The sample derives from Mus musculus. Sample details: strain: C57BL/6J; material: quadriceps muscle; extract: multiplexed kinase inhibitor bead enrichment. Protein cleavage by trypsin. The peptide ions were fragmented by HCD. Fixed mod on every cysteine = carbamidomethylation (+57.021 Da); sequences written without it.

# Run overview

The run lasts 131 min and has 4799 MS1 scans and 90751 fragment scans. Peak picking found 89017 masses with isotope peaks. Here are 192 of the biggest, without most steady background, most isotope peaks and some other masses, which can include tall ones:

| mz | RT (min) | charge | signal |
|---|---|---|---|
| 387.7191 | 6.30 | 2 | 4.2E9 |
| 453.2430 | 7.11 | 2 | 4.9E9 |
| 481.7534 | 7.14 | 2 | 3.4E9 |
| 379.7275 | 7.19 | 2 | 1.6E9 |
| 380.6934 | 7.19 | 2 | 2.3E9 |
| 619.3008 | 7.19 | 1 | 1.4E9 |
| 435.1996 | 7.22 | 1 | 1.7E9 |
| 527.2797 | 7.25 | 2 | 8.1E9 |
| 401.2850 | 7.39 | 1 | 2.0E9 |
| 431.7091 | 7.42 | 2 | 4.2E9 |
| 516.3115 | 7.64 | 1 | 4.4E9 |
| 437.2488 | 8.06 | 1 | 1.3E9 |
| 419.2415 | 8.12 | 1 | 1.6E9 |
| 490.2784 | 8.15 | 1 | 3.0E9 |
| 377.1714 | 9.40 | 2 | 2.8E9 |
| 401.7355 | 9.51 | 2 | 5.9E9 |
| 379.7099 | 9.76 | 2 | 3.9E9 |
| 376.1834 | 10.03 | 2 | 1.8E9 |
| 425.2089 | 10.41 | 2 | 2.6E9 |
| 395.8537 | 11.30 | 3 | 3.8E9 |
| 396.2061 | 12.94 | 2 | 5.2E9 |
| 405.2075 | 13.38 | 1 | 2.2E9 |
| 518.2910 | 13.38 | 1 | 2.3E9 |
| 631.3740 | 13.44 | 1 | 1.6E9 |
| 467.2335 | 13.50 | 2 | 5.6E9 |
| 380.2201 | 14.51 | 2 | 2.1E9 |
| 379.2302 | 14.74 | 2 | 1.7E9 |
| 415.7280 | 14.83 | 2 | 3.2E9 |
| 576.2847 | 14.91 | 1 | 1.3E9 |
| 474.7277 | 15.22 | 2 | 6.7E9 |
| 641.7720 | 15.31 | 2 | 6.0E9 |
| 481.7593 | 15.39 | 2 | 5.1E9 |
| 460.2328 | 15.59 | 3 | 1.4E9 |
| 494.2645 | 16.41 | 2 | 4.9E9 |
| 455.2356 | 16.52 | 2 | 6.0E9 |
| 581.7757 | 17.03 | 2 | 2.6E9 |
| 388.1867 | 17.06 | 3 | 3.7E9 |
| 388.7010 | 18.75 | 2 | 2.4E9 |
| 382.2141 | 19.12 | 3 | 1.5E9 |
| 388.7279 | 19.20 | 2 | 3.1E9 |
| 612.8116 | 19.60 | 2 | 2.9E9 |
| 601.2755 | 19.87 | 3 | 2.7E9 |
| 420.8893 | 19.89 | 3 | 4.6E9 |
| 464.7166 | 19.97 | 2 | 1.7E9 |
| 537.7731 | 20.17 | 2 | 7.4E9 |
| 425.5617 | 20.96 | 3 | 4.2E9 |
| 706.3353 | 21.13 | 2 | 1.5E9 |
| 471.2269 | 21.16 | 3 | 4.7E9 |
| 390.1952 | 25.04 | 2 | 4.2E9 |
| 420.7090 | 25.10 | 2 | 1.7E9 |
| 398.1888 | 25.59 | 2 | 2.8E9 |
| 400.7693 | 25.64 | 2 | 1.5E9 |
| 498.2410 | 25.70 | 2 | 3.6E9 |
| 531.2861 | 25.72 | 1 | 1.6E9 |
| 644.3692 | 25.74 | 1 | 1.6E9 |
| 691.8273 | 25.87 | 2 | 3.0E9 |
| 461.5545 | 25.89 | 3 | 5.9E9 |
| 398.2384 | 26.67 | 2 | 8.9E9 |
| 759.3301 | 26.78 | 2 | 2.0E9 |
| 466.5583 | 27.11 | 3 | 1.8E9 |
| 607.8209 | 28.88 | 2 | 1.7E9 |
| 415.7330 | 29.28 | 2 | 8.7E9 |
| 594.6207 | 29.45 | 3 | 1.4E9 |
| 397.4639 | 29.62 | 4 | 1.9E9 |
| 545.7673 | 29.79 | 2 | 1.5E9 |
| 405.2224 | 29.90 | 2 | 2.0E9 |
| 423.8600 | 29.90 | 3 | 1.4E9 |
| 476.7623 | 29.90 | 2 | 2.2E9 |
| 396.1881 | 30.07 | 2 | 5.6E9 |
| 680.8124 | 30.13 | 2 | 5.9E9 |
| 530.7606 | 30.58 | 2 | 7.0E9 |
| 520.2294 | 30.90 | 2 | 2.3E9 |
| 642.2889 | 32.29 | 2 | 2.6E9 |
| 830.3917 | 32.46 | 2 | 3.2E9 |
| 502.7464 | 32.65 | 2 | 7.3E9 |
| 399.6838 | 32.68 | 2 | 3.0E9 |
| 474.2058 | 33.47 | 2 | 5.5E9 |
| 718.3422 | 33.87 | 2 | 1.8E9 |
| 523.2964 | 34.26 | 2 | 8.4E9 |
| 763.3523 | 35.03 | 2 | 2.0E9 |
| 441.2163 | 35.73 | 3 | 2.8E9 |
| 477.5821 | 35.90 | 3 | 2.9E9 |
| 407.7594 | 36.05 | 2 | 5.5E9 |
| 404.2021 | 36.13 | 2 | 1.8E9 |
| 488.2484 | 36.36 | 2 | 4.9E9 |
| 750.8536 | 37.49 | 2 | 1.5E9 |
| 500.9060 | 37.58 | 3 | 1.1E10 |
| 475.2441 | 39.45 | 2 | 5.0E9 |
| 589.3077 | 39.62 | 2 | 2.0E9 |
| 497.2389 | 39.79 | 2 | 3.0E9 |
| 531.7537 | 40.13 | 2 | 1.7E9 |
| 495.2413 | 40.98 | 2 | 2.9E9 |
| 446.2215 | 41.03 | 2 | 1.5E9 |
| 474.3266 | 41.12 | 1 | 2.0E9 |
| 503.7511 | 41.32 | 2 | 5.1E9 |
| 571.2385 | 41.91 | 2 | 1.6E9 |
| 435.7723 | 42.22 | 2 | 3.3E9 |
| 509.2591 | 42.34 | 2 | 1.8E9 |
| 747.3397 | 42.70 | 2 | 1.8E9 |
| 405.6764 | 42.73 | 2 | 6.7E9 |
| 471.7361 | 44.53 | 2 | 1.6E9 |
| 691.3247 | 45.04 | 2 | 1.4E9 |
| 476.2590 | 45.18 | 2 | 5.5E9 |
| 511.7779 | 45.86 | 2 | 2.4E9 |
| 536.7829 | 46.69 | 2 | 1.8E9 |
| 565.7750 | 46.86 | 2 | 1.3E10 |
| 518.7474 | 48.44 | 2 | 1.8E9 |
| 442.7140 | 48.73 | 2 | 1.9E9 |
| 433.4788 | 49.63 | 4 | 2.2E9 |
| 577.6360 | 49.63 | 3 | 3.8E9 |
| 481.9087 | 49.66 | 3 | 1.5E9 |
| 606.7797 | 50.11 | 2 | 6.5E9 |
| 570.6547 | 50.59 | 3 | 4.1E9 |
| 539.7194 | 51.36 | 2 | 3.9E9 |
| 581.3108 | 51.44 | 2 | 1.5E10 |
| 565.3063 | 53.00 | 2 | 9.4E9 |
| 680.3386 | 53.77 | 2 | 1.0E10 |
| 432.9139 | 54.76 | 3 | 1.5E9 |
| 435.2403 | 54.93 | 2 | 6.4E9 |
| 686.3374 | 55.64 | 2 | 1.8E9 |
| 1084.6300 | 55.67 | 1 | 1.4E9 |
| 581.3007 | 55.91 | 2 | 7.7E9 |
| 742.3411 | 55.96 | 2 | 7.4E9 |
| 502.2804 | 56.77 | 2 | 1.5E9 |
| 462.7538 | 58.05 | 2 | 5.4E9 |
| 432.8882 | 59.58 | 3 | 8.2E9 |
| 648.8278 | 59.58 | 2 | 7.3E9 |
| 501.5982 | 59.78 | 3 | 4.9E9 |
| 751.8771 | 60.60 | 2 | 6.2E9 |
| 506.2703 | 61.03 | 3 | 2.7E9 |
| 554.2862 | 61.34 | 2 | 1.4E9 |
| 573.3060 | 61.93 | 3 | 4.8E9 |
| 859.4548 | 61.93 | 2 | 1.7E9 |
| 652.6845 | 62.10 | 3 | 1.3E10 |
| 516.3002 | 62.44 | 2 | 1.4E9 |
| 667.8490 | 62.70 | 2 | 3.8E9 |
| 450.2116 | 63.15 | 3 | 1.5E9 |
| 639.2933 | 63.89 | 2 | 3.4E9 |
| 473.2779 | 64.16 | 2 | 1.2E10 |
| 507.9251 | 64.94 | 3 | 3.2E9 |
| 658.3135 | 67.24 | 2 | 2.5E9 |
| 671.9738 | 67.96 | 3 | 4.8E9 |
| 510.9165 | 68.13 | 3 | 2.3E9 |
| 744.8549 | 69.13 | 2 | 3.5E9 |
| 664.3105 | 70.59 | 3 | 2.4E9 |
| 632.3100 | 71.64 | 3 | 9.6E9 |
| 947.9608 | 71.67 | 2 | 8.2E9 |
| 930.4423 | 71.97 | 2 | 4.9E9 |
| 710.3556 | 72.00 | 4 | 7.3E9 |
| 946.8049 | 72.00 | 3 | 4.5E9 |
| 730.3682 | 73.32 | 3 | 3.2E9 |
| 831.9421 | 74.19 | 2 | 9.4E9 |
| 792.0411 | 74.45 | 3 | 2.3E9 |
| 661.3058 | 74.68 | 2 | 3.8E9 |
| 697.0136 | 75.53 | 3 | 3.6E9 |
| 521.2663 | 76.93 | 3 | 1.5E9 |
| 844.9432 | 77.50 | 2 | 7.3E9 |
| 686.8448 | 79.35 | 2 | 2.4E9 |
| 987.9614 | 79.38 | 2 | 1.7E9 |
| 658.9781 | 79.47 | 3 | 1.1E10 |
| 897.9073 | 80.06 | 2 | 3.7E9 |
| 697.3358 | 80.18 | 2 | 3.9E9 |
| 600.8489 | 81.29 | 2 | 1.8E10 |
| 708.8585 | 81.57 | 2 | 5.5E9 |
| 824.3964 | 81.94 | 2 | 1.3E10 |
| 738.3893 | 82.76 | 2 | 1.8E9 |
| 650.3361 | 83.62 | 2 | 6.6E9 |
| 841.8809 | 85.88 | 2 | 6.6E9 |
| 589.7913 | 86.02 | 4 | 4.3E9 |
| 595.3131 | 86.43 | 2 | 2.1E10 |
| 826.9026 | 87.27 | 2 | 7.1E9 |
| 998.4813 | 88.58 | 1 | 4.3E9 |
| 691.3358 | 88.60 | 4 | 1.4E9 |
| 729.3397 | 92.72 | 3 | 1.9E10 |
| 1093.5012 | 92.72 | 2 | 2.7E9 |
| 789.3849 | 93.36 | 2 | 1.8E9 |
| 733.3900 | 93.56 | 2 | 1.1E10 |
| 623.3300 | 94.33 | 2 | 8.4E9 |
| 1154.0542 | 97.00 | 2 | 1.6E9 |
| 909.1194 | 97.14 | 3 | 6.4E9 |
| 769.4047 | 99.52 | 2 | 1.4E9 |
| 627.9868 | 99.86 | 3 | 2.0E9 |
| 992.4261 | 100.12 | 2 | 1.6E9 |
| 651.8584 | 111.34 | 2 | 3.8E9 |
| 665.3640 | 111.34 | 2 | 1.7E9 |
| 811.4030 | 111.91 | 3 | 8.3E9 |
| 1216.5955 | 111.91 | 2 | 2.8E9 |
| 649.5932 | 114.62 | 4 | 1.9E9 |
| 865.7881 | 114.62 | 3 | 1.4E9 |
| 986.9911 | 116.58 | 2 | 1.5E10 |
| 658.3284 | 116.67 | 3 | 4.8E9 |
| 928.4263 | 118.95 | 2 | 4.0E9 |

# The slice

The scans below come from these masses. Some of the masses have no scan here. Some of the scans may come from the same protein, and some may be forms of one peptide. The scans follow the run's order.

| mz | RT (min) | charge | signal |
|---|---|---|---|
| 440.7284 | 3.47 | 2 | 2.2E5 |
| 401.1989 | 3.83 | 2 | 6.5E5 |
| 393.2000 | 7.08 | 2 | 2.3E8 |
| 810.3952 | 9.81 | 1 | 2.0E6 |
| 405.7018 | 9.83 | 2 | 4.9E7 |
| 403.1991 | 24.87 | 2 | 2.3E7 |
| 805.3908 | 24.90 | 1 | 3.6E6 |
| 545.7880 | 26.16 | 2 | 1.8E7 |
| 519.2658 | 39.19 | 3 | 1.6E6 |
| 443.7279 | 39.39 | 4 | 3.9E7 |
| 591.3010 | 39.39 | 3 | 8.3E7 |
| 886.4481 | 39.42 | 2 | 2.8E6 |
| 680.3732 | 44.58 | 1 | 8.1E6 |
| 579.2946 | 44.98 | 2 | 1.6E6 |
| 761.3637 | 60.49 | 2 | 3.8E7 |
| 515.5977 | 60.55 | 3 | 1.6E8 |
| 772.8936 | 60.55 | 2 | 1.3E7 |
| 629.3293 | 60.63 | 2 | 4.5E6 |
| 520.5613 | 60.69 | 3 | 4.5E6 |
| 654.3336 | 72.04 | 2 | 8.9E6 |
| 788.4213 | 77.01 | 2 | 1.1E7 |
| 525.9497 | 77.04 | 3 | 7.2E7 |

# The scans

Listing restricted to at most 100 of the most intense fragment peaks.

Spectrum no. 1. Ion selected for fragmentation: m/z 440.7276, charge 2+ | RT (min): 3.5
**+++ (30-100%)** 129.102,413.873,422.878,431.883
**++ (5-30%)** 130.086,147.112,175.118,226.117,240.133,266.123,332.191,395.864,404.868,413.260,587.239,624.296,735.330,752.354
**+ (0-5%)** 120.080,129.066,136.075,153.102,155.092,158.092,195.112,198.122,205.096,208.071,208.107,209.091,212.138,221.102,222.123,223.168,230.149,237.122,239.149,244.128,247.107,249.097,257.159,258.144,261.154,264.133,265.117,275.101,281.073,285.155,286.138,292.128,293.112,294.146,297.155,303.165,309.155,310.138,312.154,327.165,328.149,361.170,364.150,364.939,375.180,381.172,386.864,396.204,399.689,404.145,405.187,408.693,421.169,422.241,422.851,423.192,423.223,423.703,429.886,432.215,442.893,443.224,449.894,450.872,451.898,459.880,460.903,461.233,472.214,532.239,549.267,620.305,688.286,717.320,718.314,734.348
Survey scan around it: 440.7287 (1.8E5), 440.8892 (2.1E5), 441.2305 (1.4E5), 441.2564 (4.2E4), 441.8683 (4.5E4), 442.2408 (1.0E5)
Ranked matches: {"KQYEANK": "very high"}
What each peak is:
- y1 +K, 147.112
- y2 +N, 261.154
- y3 +A, 332.191
- y4 +E, 461.233
- y5 +Y, 624.296
- y6 +Q, 752.354
- b2 +KQ, 257.159
- b4 +YE, 549.267
- b5 +A, 620.305
- b6 +N, 734.348
- y1-H2O, 129.102
- y1-NH3, 130.086
- y2-NH3, 244.128
- y4-H2O, 443.224
- y6-NH3, 735.330
- b2-H2O, 239.149
- b2-NH3, 240.133
- b4-NH3, 532.239
- b6-NH3, 717.320
- parent-NH3²⁺, 432.215
- immonium Y, 136.075

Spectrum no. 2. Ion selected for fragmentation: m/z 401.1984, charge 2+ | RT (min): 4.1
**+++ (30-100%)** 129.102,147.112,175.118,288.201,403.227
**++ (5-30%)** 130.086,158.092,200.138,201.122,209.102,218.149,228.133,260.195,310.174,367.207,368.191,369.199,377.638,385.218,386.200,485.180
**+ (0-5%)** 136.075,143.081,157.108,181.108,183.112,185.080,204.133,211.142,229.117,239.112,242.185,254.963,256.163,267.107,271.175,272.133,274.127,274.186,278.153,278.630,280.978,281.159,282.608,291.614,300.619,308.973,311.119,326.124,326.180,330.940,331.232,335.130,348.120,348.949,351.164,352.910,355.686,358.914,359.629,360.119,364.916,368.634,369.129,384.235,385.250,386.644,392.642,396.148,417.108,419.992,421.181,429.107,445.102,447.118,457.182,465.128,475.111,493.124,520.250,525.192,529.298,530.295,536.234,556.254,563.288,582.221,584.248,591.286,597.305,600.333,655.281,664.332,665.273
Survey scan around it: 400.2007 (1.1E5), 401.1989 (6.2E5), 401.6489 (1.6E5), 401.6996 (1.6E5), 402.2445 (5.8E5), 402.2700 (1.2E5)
Ranked matches: {"HAM(ox)EVAK": "very high"}
What each peak is:
- y1 +K, 147.112
- y2 +A, 218.149
- y6, 664.332
- b2 +HA, 209.102
- b4 +M(ox)E, 485.180
- b5 +V, 584.248
- b6 +A, 655.281
- y1-H2O, 129.102
- y1-NH3, 130.086
- y2-H2O, 200.138
- y2-NH3, 201.122
- y5-CH4SO, 529.298
- y6-CH4SO, 600.333
- b4-CH4SO, 421.181
- b5-CH4SO, 520.250
- b6-CH4SO, 591.286
- a2, 181.108
- a4, 457.182
- a5, 556.254
- parent-CH4SO²⁺, 369.199

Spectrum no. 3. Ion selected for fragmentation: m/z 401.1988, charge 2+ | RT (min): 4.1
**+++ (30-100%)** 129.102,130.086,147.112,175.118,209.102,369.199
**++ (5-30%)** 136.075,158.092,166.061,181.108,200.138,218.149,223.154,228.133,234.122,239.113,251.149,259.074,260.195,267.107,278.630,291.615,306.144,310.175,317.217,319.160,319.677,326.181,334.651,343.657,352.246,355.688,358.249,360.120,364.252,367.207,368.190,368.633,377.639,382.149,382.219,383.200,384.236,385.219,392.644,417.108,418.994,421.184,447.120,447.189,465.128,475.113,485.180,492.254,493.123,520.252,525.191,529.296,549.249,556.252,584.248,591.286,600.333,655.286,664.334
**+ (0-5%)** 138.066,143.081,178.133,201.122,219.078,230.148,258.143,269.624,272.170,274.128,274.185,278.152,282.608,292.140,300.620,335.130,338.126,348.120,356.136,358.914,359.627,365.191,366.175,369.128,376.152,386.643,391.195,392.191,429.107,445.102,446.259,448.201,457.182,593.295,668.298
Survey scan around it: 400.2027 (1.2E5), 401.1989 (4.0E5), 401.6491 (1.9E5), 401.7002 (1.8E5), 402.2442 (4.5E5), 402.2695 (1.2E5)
The same precursor as scan 2 and at about the same time. Recurring here: that scan's b2, b4, b5, b6, y1, y2 and y6.
Ranked matches: {"HAM(ox)EVAK": "very high"}
What each peak is:
- y1 +K, 147.112
- y2 +A, 218.149
- y3 +V, 317.217
- y4 +E, 446.259
- y5 +M(ox), 593.295
- y6 +A, 664.334
- b2 +HA, 209.102
- b3 +M(ox), 356.136
- b4 +E, 485.180
- b5 +V, 584.248
- b6 +A, 655.286
- y1-H2O, 129.102
- y1-NH3, 130.086
- y2-H2O, 200.138
- y2-NH3, 201.122
- y5-CH4SO, 529.296
- y6-CH4SO, 600.333
- b3-CH4SO, 292.140
- b3-H2O, 338.126
- b4-CH4SO, 421.184
- b5-CH4SO, 520.252
- b6-CH4SO, 591.286
- a2, 181.108
- a4, 457.182
- a5, 556.252
- parent-CH4SO²⁺, 369.199
- parent-H2O²⁺, 392.191
- internal AM(ox)E, 348.120
- internal M(ox)EV, 376.152
- internal AM(ox)EV, 447.189

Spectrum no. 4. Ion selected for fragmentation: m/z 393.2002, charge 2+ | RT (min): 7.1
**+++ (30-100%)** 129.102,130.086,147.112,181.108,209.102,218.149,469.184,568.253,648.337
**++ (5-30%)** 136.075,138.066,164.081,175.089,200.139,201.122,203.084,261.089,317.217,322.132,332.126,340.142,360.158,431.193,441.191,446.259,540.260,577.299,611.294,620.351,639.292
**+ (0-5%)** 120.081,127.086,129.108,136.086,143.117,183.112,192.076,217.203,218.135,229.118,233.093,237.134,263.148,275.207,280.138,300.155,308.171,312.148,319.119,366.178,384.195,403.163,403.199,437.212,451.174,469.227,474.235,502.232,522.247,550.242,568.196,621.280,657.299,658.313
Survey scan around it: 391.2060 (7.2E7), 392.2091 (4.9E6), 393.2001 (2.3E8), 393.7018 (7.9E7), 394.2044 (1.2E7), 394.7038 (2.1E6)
Against scan 2, the neutral mass is about 16.00 Da lighter. The peaks in common include that scan's b2, y1 and y2. Shifted by that mass: scan 2's b4 to 469.184, b5 to 568.253, b6 to 639.292, y6 to 648.337.
Ranked matches: {"HAMEVAK": "very high"}
What each peak is:
- y1 +K, 147.112
- y2 +A, 218.149
- y3 +V, 317.217
- y4 +E, 446.259
- y5 +M, 577.299
- y6 +A, 648.337
- b2 +HA, 209.102
- b3 +M, 340.142
- b4 +E, 469.184
- b5 +V, 568.253
- b6 +A, 639.292
- y1-H2O, 129.102
- y1-NH3, 130.086
- y2-H2O, 200.139
- y2-NH3, 201.122
- b3-H2O, 322.132
- b4-H2O, 451.174
- b5-H2O, 550.242
- b6-H2O, 621.280
- a2, 181.108
- a3, 312.148
- a4, 441.191
- a5, 540.260
- a6, 611.294
- parent-H2O²⁺, 384.195
- internal AM-CO, 175.089
- internal AM, 203.084
- internal EV, 229.118
- internal ME-CO, 233.093
- internal ME, 261.089
- internal EVA, 300.155
- internal AME, 332.126
- internal MEV, 360.158
- internal AMEV, 431.193

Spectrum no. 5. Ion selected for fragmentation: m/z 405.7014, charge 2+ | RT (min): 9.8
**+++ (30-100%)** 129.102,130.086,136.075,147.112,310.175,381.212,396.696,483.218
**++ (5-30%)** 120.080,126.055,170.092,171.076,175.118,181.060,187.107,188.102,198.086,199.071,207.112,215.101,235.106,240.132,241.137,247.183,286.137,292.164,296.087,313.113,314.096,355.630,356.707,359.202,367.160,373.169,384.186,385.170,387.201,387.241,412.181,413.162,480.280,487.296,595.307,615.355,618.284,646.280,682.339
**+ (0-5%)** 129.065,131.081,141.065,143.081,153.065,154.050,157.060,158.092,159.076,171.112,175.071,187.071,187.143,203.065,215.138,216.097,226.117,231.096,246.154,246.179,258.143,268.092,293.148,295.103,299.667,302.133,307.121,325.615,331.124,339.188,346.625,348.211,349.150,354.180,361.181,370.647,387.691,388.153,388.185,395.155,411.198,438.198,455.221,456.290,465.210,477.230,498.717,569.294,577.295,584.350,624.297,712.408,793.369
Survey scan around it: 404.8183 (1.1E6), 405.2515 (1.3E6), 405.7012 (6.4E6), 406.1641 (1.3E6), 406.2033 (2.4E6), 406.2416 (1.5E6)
Ranked matches: {"QSDVAYK": "very high"}
What each peak is:
- y1 +K, 147.112
- y2 +Y, 310.175
- y3 +A, 381.212
- y4 +V, 480.280
- y5 +D, 595.307
- y6 +S, 682.339
- b2 +QS, 216.097
- b3 +D, 331.124
- y1-H2O, 129.102
- y1-NH3, 130.086
- y2-H2O, 292.164
- y2-NH3, 293.148
- y5-H2O, 577.295
- b2-H2O, 198.086
- b2-NH3, 199.071
- b3-H2O, 313.113
- b3-NH3, 314.096
- b4-H2O, 412.181
- b4-NH3, 413.162
- b5-H2O, 483.218
- b6-H2O, 646.280
- a2, 188.102
- parent-H2O²⁺, 396.696
- internal VA, 171.112
- internal SD-CO, 175.071
- internal DV-CO, 187.107
- internal SD, 203.065
- internal AY-CO, 207.112
- internal DV, 215.101
- internal AY, 235.106
- internal DVA, 286.137
- internal SDV, 302.133
- internal SDVA, 373.169
- immonium Y, 136.075

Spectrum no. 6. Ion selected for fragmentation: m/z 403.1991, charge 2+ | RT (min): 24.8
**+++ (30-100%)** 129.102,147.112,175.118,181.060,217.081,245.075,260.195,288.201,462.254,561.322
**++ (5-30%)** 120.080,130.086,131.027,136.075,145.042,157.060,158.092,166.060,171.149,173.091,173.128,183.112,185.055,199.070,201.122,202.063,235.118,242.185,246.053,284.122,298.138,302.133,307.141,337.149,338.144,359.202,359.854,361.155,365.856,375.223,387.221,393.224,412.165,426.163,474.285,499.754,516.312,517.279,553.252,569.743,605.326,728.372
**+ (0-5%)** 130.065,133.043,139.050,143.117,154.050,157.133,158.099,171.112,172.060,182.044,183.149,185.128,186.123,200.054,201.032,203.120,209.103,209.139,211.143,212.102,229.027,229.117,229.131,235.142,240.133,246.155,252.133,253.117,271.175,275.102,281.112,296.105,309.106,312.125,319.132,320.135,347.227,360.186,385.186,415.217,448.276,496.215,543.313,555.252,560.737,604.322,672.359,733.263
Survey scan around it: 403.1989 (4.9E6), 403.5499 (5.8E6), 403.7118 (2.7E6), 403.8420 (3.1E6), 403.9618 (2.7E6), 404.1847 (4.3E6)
Ranked matches: {"DEVSDLK": "high"}
What each peak is:
- y1 +K, 147.112
- y2 +L, 260.195
- y3 +D, 375.223
- y4 +S, 462.254
- y5 +V, 561.322
- b2 +DE, 245.075
- y1-H2O, 129.102
- y1-NH3, 130.086
- y2-H2O, 242.185
- y5-H2O, 543.313
- y6-H2O, 672.359
- a2, 217.081
- internal VSD-H2O, 284.122
- internal VSD, 302.133
- internal VSDL, 415.217

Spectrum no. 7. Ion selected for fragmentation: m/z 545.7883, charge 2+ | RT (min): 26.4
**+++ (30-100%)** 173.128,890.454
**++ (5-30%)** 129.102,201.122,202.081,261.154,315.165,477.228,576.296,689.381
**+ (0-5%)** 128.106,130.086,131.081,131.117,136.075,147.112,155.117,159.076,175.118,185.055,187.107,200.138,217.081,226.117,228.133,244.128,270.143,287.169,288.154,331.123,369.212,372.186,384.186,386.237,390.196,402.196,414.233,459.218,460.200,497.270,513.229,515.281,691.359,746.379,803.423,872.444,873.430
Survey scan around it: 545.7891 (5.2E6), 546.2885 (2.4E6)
Ranked matches: {"TVSNLVSENK": "very high"}
What each peak is:
- y1 +K, 147.112
- y2 +N, 261.154
- y3 +E, 390.196
- y4 +S, 477.228
- y5 +V, 576.296
- y6 +L, 689.381
- y7 +N, 803.423
- y8 +S, 890.454
- b2 +TV, 201.122
- b3 +S, 288.154
- b4 +N, 402.196
- b5 +L, 515.281
- y1-H2O, 129.102
- y1-NH3, 130.086
- y2-NH3, 244.128
- y3-H2O, 372.186
- y4-H2O, 459.218
- y4-NH3, 460.200
- y8-H2O, 872.444
- y8-NH3, 873.430
- b3-H2O, 270.143
- b4-H2O, 384.186
- b5-H2O, 497.270
- a2, 173.128
- internal VS, 187.107
- internal NL-CO, 200.138
- internal SN, 202.081
- internal SE, 217.081
- internal NL, 228.133
- internal SNL, 315.165
- internal SEN, 331.123
- internal VSNL, 414.233

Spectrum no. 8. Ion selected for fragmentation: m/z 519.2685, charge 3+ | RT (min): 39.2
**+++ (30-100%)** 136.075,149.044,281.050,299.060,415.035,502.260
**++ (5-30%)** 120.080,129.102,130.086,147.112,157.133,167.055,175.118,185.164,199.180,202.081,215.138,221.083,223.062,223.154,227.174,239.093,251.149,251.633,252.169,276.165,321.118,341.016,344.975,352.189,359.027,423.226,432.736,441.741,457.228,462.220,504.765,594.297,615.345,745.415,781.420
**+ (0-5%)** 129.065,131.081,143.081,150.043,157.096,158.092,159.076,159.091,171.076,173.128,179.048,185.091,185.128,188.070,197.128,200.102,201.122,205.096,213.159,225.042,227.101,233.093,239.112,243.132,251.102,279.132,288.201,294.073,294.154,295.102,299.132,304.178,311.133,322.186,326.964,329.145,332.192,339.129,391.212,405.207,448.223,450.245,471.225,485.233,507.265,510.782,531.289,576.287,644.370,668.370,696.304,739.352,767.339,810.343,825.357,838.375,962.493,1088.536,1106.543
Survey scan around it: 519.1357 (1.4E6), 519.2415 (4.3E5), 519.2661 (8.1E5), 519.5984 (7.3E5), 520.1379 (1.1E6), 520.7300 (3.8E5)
Ranked matches: {"HLAQGSYT(-h2o)TLPETR": "low", "HLAQGSYTT(-h2o)LPETR": "low"}
The site of the modification is ambiguous.
What each peak is for the first candidate:
- y1 +R, 175.118
- y2 +T, 276.165
- y3 +E, 405.207
- y4 +P, 502.260
- y4²⁺, 251.633
- y5 +L, 615.345
- y8 +YT(-h2o)T, 962.493
- y10 +GS, 1106.543
- b2 +HL, 251.149
- b3 +A, 322.186
- b4 +Q, 450.245
- b5 +G, 507.265
- b6 +S, 594.297
- b9²⁺ +YT(-h2o)T, 471.225
- b11²⁺ +LP, 576.287
- y1-NH3, 158.092
- y4-NH3, 485.233
- y7-H2O, 781.420
- y7-H2O²⁺, 391.212
- y10-H2O, 1088.536
- b3-H2O, 304.178
- b7-H2O, 739.352
- b9-H2O²⁺, 462.220
- a2, 223.154
- immonium Y, 136.075

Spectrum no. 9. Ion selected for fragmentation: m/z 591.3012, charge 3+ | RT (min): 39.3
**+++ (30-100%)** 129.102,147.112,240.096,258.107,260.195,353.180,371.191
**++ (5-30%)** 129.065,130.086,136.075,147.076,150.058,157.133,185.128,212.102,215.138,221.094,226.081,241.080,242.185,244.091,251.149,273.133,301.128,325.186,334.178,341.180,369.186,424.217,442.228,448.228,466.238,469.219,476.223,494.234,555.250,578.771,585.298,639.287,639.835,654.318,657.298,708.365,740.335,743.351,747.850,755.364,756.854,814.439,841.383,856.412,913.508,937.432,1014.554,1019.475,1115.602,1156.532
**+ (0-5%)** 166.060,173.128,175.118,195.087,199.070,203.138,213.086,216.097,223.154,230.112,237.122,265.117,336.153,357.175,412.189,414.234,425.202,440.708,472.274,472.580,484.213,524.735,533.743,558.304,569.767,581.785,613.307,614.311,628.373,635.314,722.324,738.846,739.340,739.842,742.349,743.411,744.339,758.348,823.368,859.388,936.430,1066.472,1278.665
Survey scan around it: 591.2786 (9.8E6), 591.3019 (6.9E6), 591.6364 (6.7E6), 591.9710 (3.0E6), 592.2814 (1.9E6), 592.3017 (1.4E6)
Ranked matches: {"ENLHYTTVADRPDIK": "very high"}
What each peak is:
- y1 +K, 147.112
- y2 +I, 260.195
- y4 +PD, 472.274
- y5 +R, 628.373
- y7 +AD, 814.439
- y8 +V, 913.508
- y9 +T, 1014.554
- y10 +T, 1115.602
- y10²⁺, 558.304
- y11 +Y, 1278.665
- y11²⁺, 639.835
- y12²⁺ +H, 708.365
- y12³⁺, 472.580
- b2 +EN, 244.091
- b3 +L, 357.175
- b4 +H, 494.234
- b5 +Y, 657.298
- b6 +T, 758.348
- b7 +T, 859.388
- b13²⁺, 756.854
- y1-H2O, 129.102
- y1-NH3, 130.086
- y2-H2O, 242.185
- b2-H2O, 226.081
- b4-H2O, 476.223
- b5-H2O, 639.287
- b6-H2O, 740.335
- b7-H2O, 841.383
- b13-H2O²⁺, 747.850
- a2, 216.097
- a4, 466.238
- parent-H2O³⁺, 585.298
- internal DRP, 369.186
- internal DRPD, 484.213
- immonium Y, 136.075

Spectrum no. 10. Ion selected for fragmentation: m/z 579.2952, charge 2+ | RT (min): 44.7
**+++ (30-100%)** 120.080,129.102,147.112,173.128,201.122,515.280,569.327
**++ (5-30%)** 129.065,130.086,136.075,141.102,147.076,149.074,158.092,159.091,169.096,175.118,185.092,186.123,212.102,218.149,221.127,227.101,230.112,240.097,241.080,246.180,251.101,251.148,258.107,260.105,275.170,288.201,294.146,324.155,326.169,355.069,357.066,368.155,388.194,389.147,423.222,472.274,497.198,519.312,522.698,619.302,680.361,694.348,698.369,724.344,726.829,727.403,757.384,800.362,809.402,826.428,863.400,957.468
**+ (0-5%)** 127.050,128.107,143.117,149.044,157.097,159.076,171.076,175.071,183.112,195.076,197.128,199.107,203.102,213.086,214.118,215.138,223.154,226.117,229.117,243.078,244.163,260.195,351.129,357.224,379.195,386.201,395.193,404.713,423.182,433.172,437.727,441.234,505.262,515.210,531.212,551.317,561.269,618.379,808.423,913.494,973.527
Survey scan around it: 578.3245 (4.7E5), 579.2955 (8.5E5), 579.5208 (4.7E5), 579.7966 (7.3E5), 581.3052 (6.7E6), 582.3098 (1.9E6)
Ranked matches: {"SIMQEPPEVK": "very high"}
What each peak is:
- y1 +K, 147.112
- y2 +V, 246.180
- y4 +PE, 472.274
- y5 +P, 569.327
- y6 +E, 698.369
- y7 +Q, 826.428
- y8 +M, 957.468
- b2 +SI, 201.122
- y1-H2O, 129.102
- y1-NH3, 130.086
- y5-H2O, 551.317
- y6-H2O, 680.361
- y7-H2O, 808.423
- y7-NH3, 809.402
- y7-H2O²⁺, 404.713
- b2-H2O, 183.112
- a2, 173.128
- internal EPP, 324.155
- internal PEV, 326.169
- internal MQE, 389.147
- internal PPEV, 423.222

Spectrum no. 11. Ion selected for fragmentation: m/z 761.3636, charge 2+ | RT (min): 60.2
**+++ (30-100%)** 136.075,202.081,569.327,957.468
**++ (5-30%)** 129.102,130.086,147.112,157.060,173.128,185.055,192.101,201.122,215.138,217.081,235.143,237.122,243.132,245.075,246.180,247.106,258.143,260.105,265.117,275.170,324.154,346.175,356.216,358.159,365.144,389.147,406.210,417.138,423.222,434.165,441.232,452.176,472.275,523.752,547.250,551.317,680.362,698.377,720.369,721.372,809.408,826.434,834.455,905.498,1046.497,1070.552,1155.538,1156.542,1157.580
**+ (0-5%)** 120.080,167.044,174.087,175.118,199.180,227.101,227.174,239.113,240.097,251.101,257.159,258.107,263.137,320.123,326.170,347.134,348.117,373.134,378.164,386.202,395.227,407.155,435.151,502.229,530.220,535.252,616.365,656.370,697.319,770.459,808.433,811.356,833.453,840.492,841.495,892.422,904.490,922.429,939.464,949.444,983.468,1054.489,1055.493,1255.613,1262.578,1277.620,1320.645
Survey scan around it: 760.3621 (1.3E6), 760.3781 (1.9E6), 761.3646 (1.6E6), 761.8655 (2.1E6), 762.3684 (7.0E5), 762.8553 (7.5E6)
Against scan 10, the neutral mass is about 364.14 Da heavier. Recurring here: that scan's y1, y2, y4, y5, y7 and y8.
Ranked matches: {"SNYSIMQEPPEVK": "very high"}
What each peak is:
- y1 +K, 147.112
- y2 +V, 246.180
- y4 +PE, 472.275
- y5 +P, 569.327
- y7 +QE, 826.434
- y8 +M, 957.468
- y9 +I, 1070.552
- y10 +S, 1157.580
- y11 +Y, 1320.645
- b2 +SN, 202.081
- b3 +Y, 365.144
- b4 +S, 452.176
- y1-H2O, 129.102
- y1-NH3, 130.086
- y5-H2O, 551.317
- y6-H2O, 680.362
- y7-NH3, 809.408
- y8-H2O, 939.464
- b2-NH3, 185.055
- b3-H2O, 347.134
- b3-NH3, 348.117
- b4-H2O, 434.165
- b4-NH3, 435.151
- b5-H2O, 547.250
- a2, 174.087
- internal SI-CO, 173.128
- internal SI, 201.122
- internal EP, 227.101
- internal QE-H2O, 240.097
- internal YS, 251.101
- internal QE, 258.107
- internal MQ, 260.105
- internal EPP, 324.154
- internal PEV, 326.170
- internal MQE, 389.147
- internal PPEV, 423.222
- internal IMQE, 502.229
- immonium Y, 136.075
Further peaks fit a co-eluting peptide: IEDEQALGM(ox)QLQK [z=2] - b2 243.132, y2 275.170, b3 358.159, y6 720.369, y7 833.453, y8 904.490

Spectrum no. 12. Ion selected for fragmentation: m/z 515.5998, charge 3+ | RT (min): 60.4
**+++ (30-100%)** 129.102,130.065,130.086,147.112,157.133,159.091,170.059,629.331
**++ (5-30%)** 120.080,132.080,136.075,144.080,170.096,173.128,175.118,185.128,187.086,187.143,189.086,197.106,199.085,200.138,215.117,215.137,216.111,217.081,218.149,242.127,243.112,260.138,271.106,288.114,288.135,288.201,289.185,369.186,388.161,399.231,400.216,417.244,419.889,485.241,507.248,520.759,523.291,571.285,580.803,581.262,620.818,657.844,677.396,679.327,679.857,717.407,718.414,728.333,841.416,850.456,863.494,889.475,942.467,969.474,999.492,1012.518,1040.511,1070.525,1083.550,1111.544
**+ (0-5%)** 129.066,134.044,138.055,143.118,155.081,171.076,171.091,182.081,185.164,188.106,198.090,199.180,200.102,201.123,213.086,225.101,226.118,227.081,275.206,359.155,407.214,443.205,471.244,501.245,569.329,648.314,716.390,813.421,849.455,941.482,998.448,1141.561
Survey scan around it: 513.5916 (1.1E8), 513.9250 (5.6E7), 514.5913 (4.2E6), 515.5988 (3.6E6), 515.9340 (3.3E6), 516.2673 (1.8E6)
Ranked matches: {"WTPDRPDFIQAAK": "very high"}
What each peak is:
- y1 +K, 147.112
- y2 +A, 218.149
- y3 +A, 289.185
- y4 +Q, 417.244
- y6 +FI, 677.396
- y8 +PD, 889.475
- y9²⁺ +R, 523.291
- y10²⁺ +D, 580.803
- y11²⁺ +P, 629.331
- y11³⁺, 419.889
- y12²⁺ +T, 679.857
- b2 +WT, 288.135
- y1-H2O, 129.102
- y1-NH3, 130.086
- y2-H2O, 200.138
- y2-NH3, 201.123
- y4-H2O, 399.231
- y4-NH3, 400.216
- y11-NH3²⁺, 620.818
- a2, 260.138
- internal PDR, 369.186
- internal PDRPD, 581.262
- internal PDRPDF, 728.333
- immonium F, 120.080
- immonium W, 159.091

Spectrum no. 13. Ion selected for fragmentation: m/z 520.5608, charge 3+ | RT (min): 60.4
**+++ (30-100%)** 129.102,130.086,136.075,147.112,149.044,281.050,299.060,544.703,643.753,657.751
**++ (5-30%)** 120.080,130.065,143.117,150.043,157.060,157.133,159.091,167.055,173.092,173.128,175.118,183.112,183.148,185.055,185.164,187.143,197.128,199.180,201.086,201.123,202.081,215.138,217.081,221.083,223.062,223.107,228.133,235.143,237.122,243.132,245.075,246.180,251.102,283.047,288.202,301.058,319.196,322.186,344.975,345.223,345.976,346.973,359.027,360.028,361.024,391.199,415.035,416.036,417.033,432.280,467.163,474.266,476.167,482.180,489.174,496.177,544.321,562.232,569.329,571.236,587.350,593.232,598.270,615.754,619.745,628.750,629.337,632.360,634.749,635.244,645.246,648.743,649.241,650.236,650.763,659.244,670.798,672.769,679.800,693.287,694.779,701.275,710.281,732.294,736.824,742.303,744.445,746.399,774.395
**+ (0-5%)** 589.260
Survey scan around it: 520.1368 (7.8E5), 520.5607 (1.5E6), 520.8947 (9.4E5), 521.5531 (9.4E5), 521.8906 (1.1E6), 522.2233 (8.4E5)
Relative to scan 11, the neutral mass is about 37.95 Da heavier. Recurring here: scan 11's b2, y1, y2 and y5.
Ranked matches: {"SNYSIMQEPPEVK with a calcium ion in place of two protons (+37.947 Da) (unlocalised)": "high"}
What each peak is:
- y1 +K, 147.112
- y2 +V, 246.180
- y5 +PPE, 569.329
- y10²⁺, 598.270
- y11²⁺ +Y, 679.800
- y12²⁺ +N, 736.824
- b2 +SN, 202.081
- y1-H2O, 129.102
- y1-NH3, 130.086
- y10-H2O²⁺, 589.260
- y11-H2O²⁺, 670.798
- b2-NH3, 185.055
- immonium Y, 136.075

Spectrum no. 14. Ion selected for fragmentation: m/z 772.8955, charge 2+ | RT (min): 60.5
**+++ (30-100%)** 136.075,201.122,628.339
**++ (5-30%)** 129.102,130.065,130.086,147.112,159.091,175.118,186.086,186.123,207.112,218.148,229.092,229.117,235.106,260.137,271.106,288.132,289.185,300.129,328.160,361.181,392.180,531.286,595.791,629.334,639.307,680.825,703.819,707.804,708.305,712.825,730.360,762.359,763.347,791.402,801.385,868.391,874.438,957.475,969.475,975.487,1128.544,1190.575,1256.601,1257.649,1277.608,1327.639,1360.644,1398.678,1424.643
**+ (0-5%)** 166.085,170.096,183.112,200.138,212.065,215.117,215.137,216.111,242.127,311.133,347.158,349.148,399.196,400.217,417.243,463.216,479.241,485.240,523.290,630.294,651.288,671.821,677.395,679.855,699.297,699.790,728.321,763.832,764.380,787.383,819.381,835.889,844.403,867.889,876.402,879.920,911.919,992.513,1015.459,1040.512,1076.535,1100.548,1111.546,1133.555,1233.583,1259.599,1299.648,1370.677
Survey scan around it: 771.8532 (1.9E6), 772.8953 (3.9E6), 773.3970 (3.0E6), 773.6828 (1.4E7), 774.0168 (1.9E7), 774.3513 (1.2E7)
The same neutral mass as scan 12, at another charge and at about the same time. Shared peaks include that scan's y1, y2, y3, y4, y6, y9²⁺, y11²⁺ and y12²⁺.
Ranked matches: {"WTPDRPDFIQAAK": "very high"}
What each peak is:
- y1 +K, 147.112
- y2 +A, 218.148
- y3 +A, 289.185
- y4 +Q, 417.243
- y6 +FI, 677.395
- y9²⁺ +RPD, 523.290
- y11 +PD, 1257.649
- y11²⁺, 629.334
- y12²⁺ +T, 679.855
- b2 +WT, 288.132
- b7, 868.391
- b8 +F, 1015.459
- b9 +I, 1128.544
- b10 +Q, 1256.601
- b11 +A, 1327.639
- b12 +A, 1398.678
- y1-H2O, 129.102
- y1-NH3, 130.086
- y2-H2O, 200.138
- y2-NH3, 201.122
- y4-NH3, 400.217
- a2, 260.137
- a9, 1100.548
- a11, 1299.648
- a12, 1370.677
- parent-NH3²⁺, 764.380
- immonium W, 159.091

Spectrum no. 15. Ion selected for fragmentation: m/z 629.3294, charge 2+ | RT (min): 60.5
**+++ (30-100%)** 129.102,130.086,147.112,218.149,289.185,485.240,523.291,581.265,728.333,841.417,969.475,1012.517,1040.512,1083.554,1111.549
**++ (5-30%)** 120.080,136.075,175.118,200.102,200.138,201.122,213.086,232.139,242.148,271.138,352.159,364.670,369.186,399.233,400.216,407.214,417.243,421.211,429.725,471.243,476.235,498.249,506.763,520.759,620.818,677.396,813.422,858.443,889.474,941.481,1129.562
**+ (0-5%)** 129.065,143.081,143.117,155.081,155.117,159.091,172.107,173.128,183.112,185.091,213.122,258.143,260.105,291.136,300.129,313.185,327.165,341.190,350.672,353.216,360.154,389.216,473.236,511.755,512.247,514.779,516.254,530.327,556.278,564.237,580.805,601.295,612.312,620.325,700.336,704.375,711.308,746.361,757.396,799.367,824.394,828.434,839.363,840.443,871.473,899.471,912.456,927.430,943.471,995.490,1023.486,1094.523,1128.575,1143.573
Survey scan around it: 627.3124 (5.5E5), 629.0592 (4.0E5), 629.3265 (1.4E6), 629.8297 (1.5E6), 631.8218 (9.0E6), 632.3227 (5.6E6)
Compared with scan 14, the neutral mass is about 287.13 Da lighter. The peaks in common include scan 14's y1, y2, y3, y4, y6 and y9²⁺. Shifted by that mass: scan 14's b7 to 581.265 (b5 here), b8 to 728.333 (b6 here), b9 to 841.417 (b7 here), b10 to 969.475 (b8 here), b11 to 1040.512 (b9 here).
Ranked matches: {"PDRPDFIQAAK": "very high"}
What each peak is:
- y1 +K, 147.112
- y2 +A, 218.149
- y3 +A, 289.185
- y4 +Q, 417.243
- y5 +I, 530.327
- y6 +F, 677.396
- y8 +PD, 889.474
- y9²⁺ +R, 523.291
- y10²⁺ +D, 580.805
- b2 +PD, 213.086
- b3 +R, 369.186
- b5 +PD, 581.265
- b5²⁺, 291.136
- b6 +F, 728.333
- b6²⁺, 364.670
- b7 +I, 841.417
- b7²⁺, 421.211
- b8 +Q, 969.475
- b8²⁺, 485.240
- b9 +A, 1040.512
- b9²⁺, 520.759
- b10 +A, 1111.549
- b10²⁺, 556.278
- y1-H2O, 129.102
- y1-NH3, 130.086
- y2-H2O, 200.138
- y2-NH3, 201.122
- y4-H2O, 399.233
- y4-NH3, 400.216
- y9-NH3²⁺, 514.779
- y10-NH3, 1143.573
- b3-NH3, 352.159
- b5-NH3, 564.237
- b6-NH3, 711.308
- b7-NH3, 824.394
- b8-H2O²⁺, 476.235
- b9-NH3, 1023.486
- b9-H2O²⁺, 511.755
- b9-NH3²⁺, 512.247
- b10-NH3, 1094.523
- a2, 185.091
- a3, 341.190
- a6, 700.336
- a7, 813.422
- a8, 941.481
- a9, 1012.517
- a10, 1083.554
- parent-H2O²⁺, 620.325
- parent-NH3²⁺, 620.818
- internal AA, 143.081
- internal QA-CO, 172.107
- internal QA, 200.102
- internal IQ, 242.148
- internal QAA, 271.138
- internal IQA, 313.185
- internal PDF, 360.154
- internal FIQ, 389.216
- internal PDFI, 473.236
- internal RPDF, 516.254
- internal PDFIQ, 601.295
- immonium F, 120.080

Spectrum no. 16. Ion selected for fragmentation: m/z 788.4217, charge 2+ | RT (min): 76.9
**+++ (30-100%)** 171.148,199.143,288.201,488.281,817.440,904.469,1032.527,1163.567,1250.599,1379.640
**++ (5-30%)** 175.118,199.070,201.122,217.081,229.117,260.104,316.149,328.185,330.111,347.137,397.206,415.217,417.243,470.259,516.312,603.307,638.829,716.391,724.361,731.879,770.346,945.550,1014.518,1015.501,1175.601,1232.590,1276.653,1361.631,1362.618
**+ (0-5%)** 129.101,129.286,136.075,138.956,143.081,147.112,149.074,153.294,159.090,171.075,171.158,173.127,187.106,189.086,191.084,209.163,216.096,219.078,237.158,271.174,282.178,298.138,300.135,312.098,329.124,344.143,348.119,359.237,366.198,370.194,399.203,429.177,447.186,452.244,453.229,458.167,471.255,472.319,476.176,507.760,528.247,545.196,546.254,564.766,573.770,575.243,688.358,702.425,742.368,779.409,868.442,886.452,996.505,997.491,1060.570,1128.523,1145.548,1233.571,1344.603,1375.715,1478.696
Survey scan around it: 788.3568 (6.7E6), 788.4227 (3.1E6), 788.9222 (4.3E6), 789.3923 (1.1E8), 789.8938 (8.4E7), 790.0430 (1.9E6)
Ranked matches: {"LSVTDDKDMVLALR": "high"}
What each peak is:
- y1 +R, 175.118
- y2 +L, 288.201
- y3 +A, 359.237
- y4 +L, 472.319
- y6 +MV, 702.425
- y8 +KD, 945.550
- y9 +D, 1060.570
- y10 +D, 1175.601
- y11 +T, 1276.653
- y11²⁺, 638.829
- y12 +V, 1375.715
- y12²⁺, 688.358
- y13²⁺ +S, 731.879
- b2 +LS, 201.122
- y2-NH3, 271.174
- b3-H2O, 282.178
- b7-NH3, 742.368
- a2, 173.127
- parent-H2O²⁺, 779.409
Further peaks fit a co-eluting peptide: VVESMQSTLDAEIR [z=2] - b2 199.143, b3 328.185, b4 415.217, y3 417.243, y4 488.281, b5 546.254, y5 603.307, y6 716.391, y7 817.440, y8 904.469, y9 1032.527, y10 1163.567, y11 1250.599, y12 1379.640

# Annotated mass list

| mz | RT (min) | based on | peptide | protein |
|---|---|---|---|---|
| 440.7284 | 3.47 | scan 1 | KQYEANK | Neb |
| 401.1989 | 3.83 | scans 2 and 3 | HAM(ox)EVAK | Neb |
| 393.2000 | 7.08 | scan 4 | HAMEVAK | Neb |
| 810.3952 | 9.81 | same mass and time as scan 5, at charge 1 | QSDVAYK | Neb |
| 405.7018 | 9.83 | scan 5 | QSDVAYK | Neb |
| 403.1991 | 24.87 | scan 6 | DEVSDLK | Neb |
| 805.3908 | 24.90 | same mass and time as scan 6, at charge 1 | DEVSDLK | Neb |
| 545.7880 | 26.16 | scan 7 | TVSNLVSENK | Neb |
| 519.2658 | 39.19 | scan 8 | HLAQGSYT(-h2o)TLPETR (site uncertain) | Neb |
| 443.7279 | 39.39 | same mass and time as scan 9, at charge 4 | ENLHYTTVADRPDIK | Neb |
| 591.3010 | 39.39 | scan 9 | ENLHYTTVADRPDIK | Neb |
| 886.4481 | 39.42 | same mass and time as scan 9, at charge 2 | ENLHYTTVADRPDIK | Neb |
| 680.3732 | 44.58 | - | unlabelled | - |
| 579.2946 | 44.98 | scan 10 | SIMQEPPEVK | Neb |
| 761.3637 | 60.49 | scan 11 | SNYSIMQEPPEVK | Neb |
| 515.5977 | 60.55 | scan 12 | WTPDRPDFIQAAK | Neb |
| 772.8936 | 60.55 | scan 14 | WTPDRPDFIQAAK | Neb |
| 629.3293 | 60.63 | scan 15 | PDRPDFIQAAK | Neb |
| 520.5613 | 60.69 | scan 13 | SNYSIMQEPPEVK and a calcium ion in place of two protons (+37.947 Da), position not fixed by the fragments | Neb |
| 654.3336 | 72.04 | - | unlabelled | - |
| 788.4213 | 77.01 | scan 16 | LSVTDDKDMVLALR | Neb |
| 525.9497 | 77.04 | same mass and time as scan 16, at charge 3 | LSVTDDKDMVLALR | Neb |

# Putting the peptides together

- Scans 1, 2, 3, 4, 5, 6, 7, 8, 9, 10, 11, 12, 13, 14, 15 and 16: 12 peptides of Nebulin (Neb, A0A571BF58). These scans cover residues 6264-6270, 6308-6314, 6319-6331, 6353-6366, 6401-6410, 6418-6431, 6459-6478, 6480-6486 and 6491-6505 of its 7523 residues.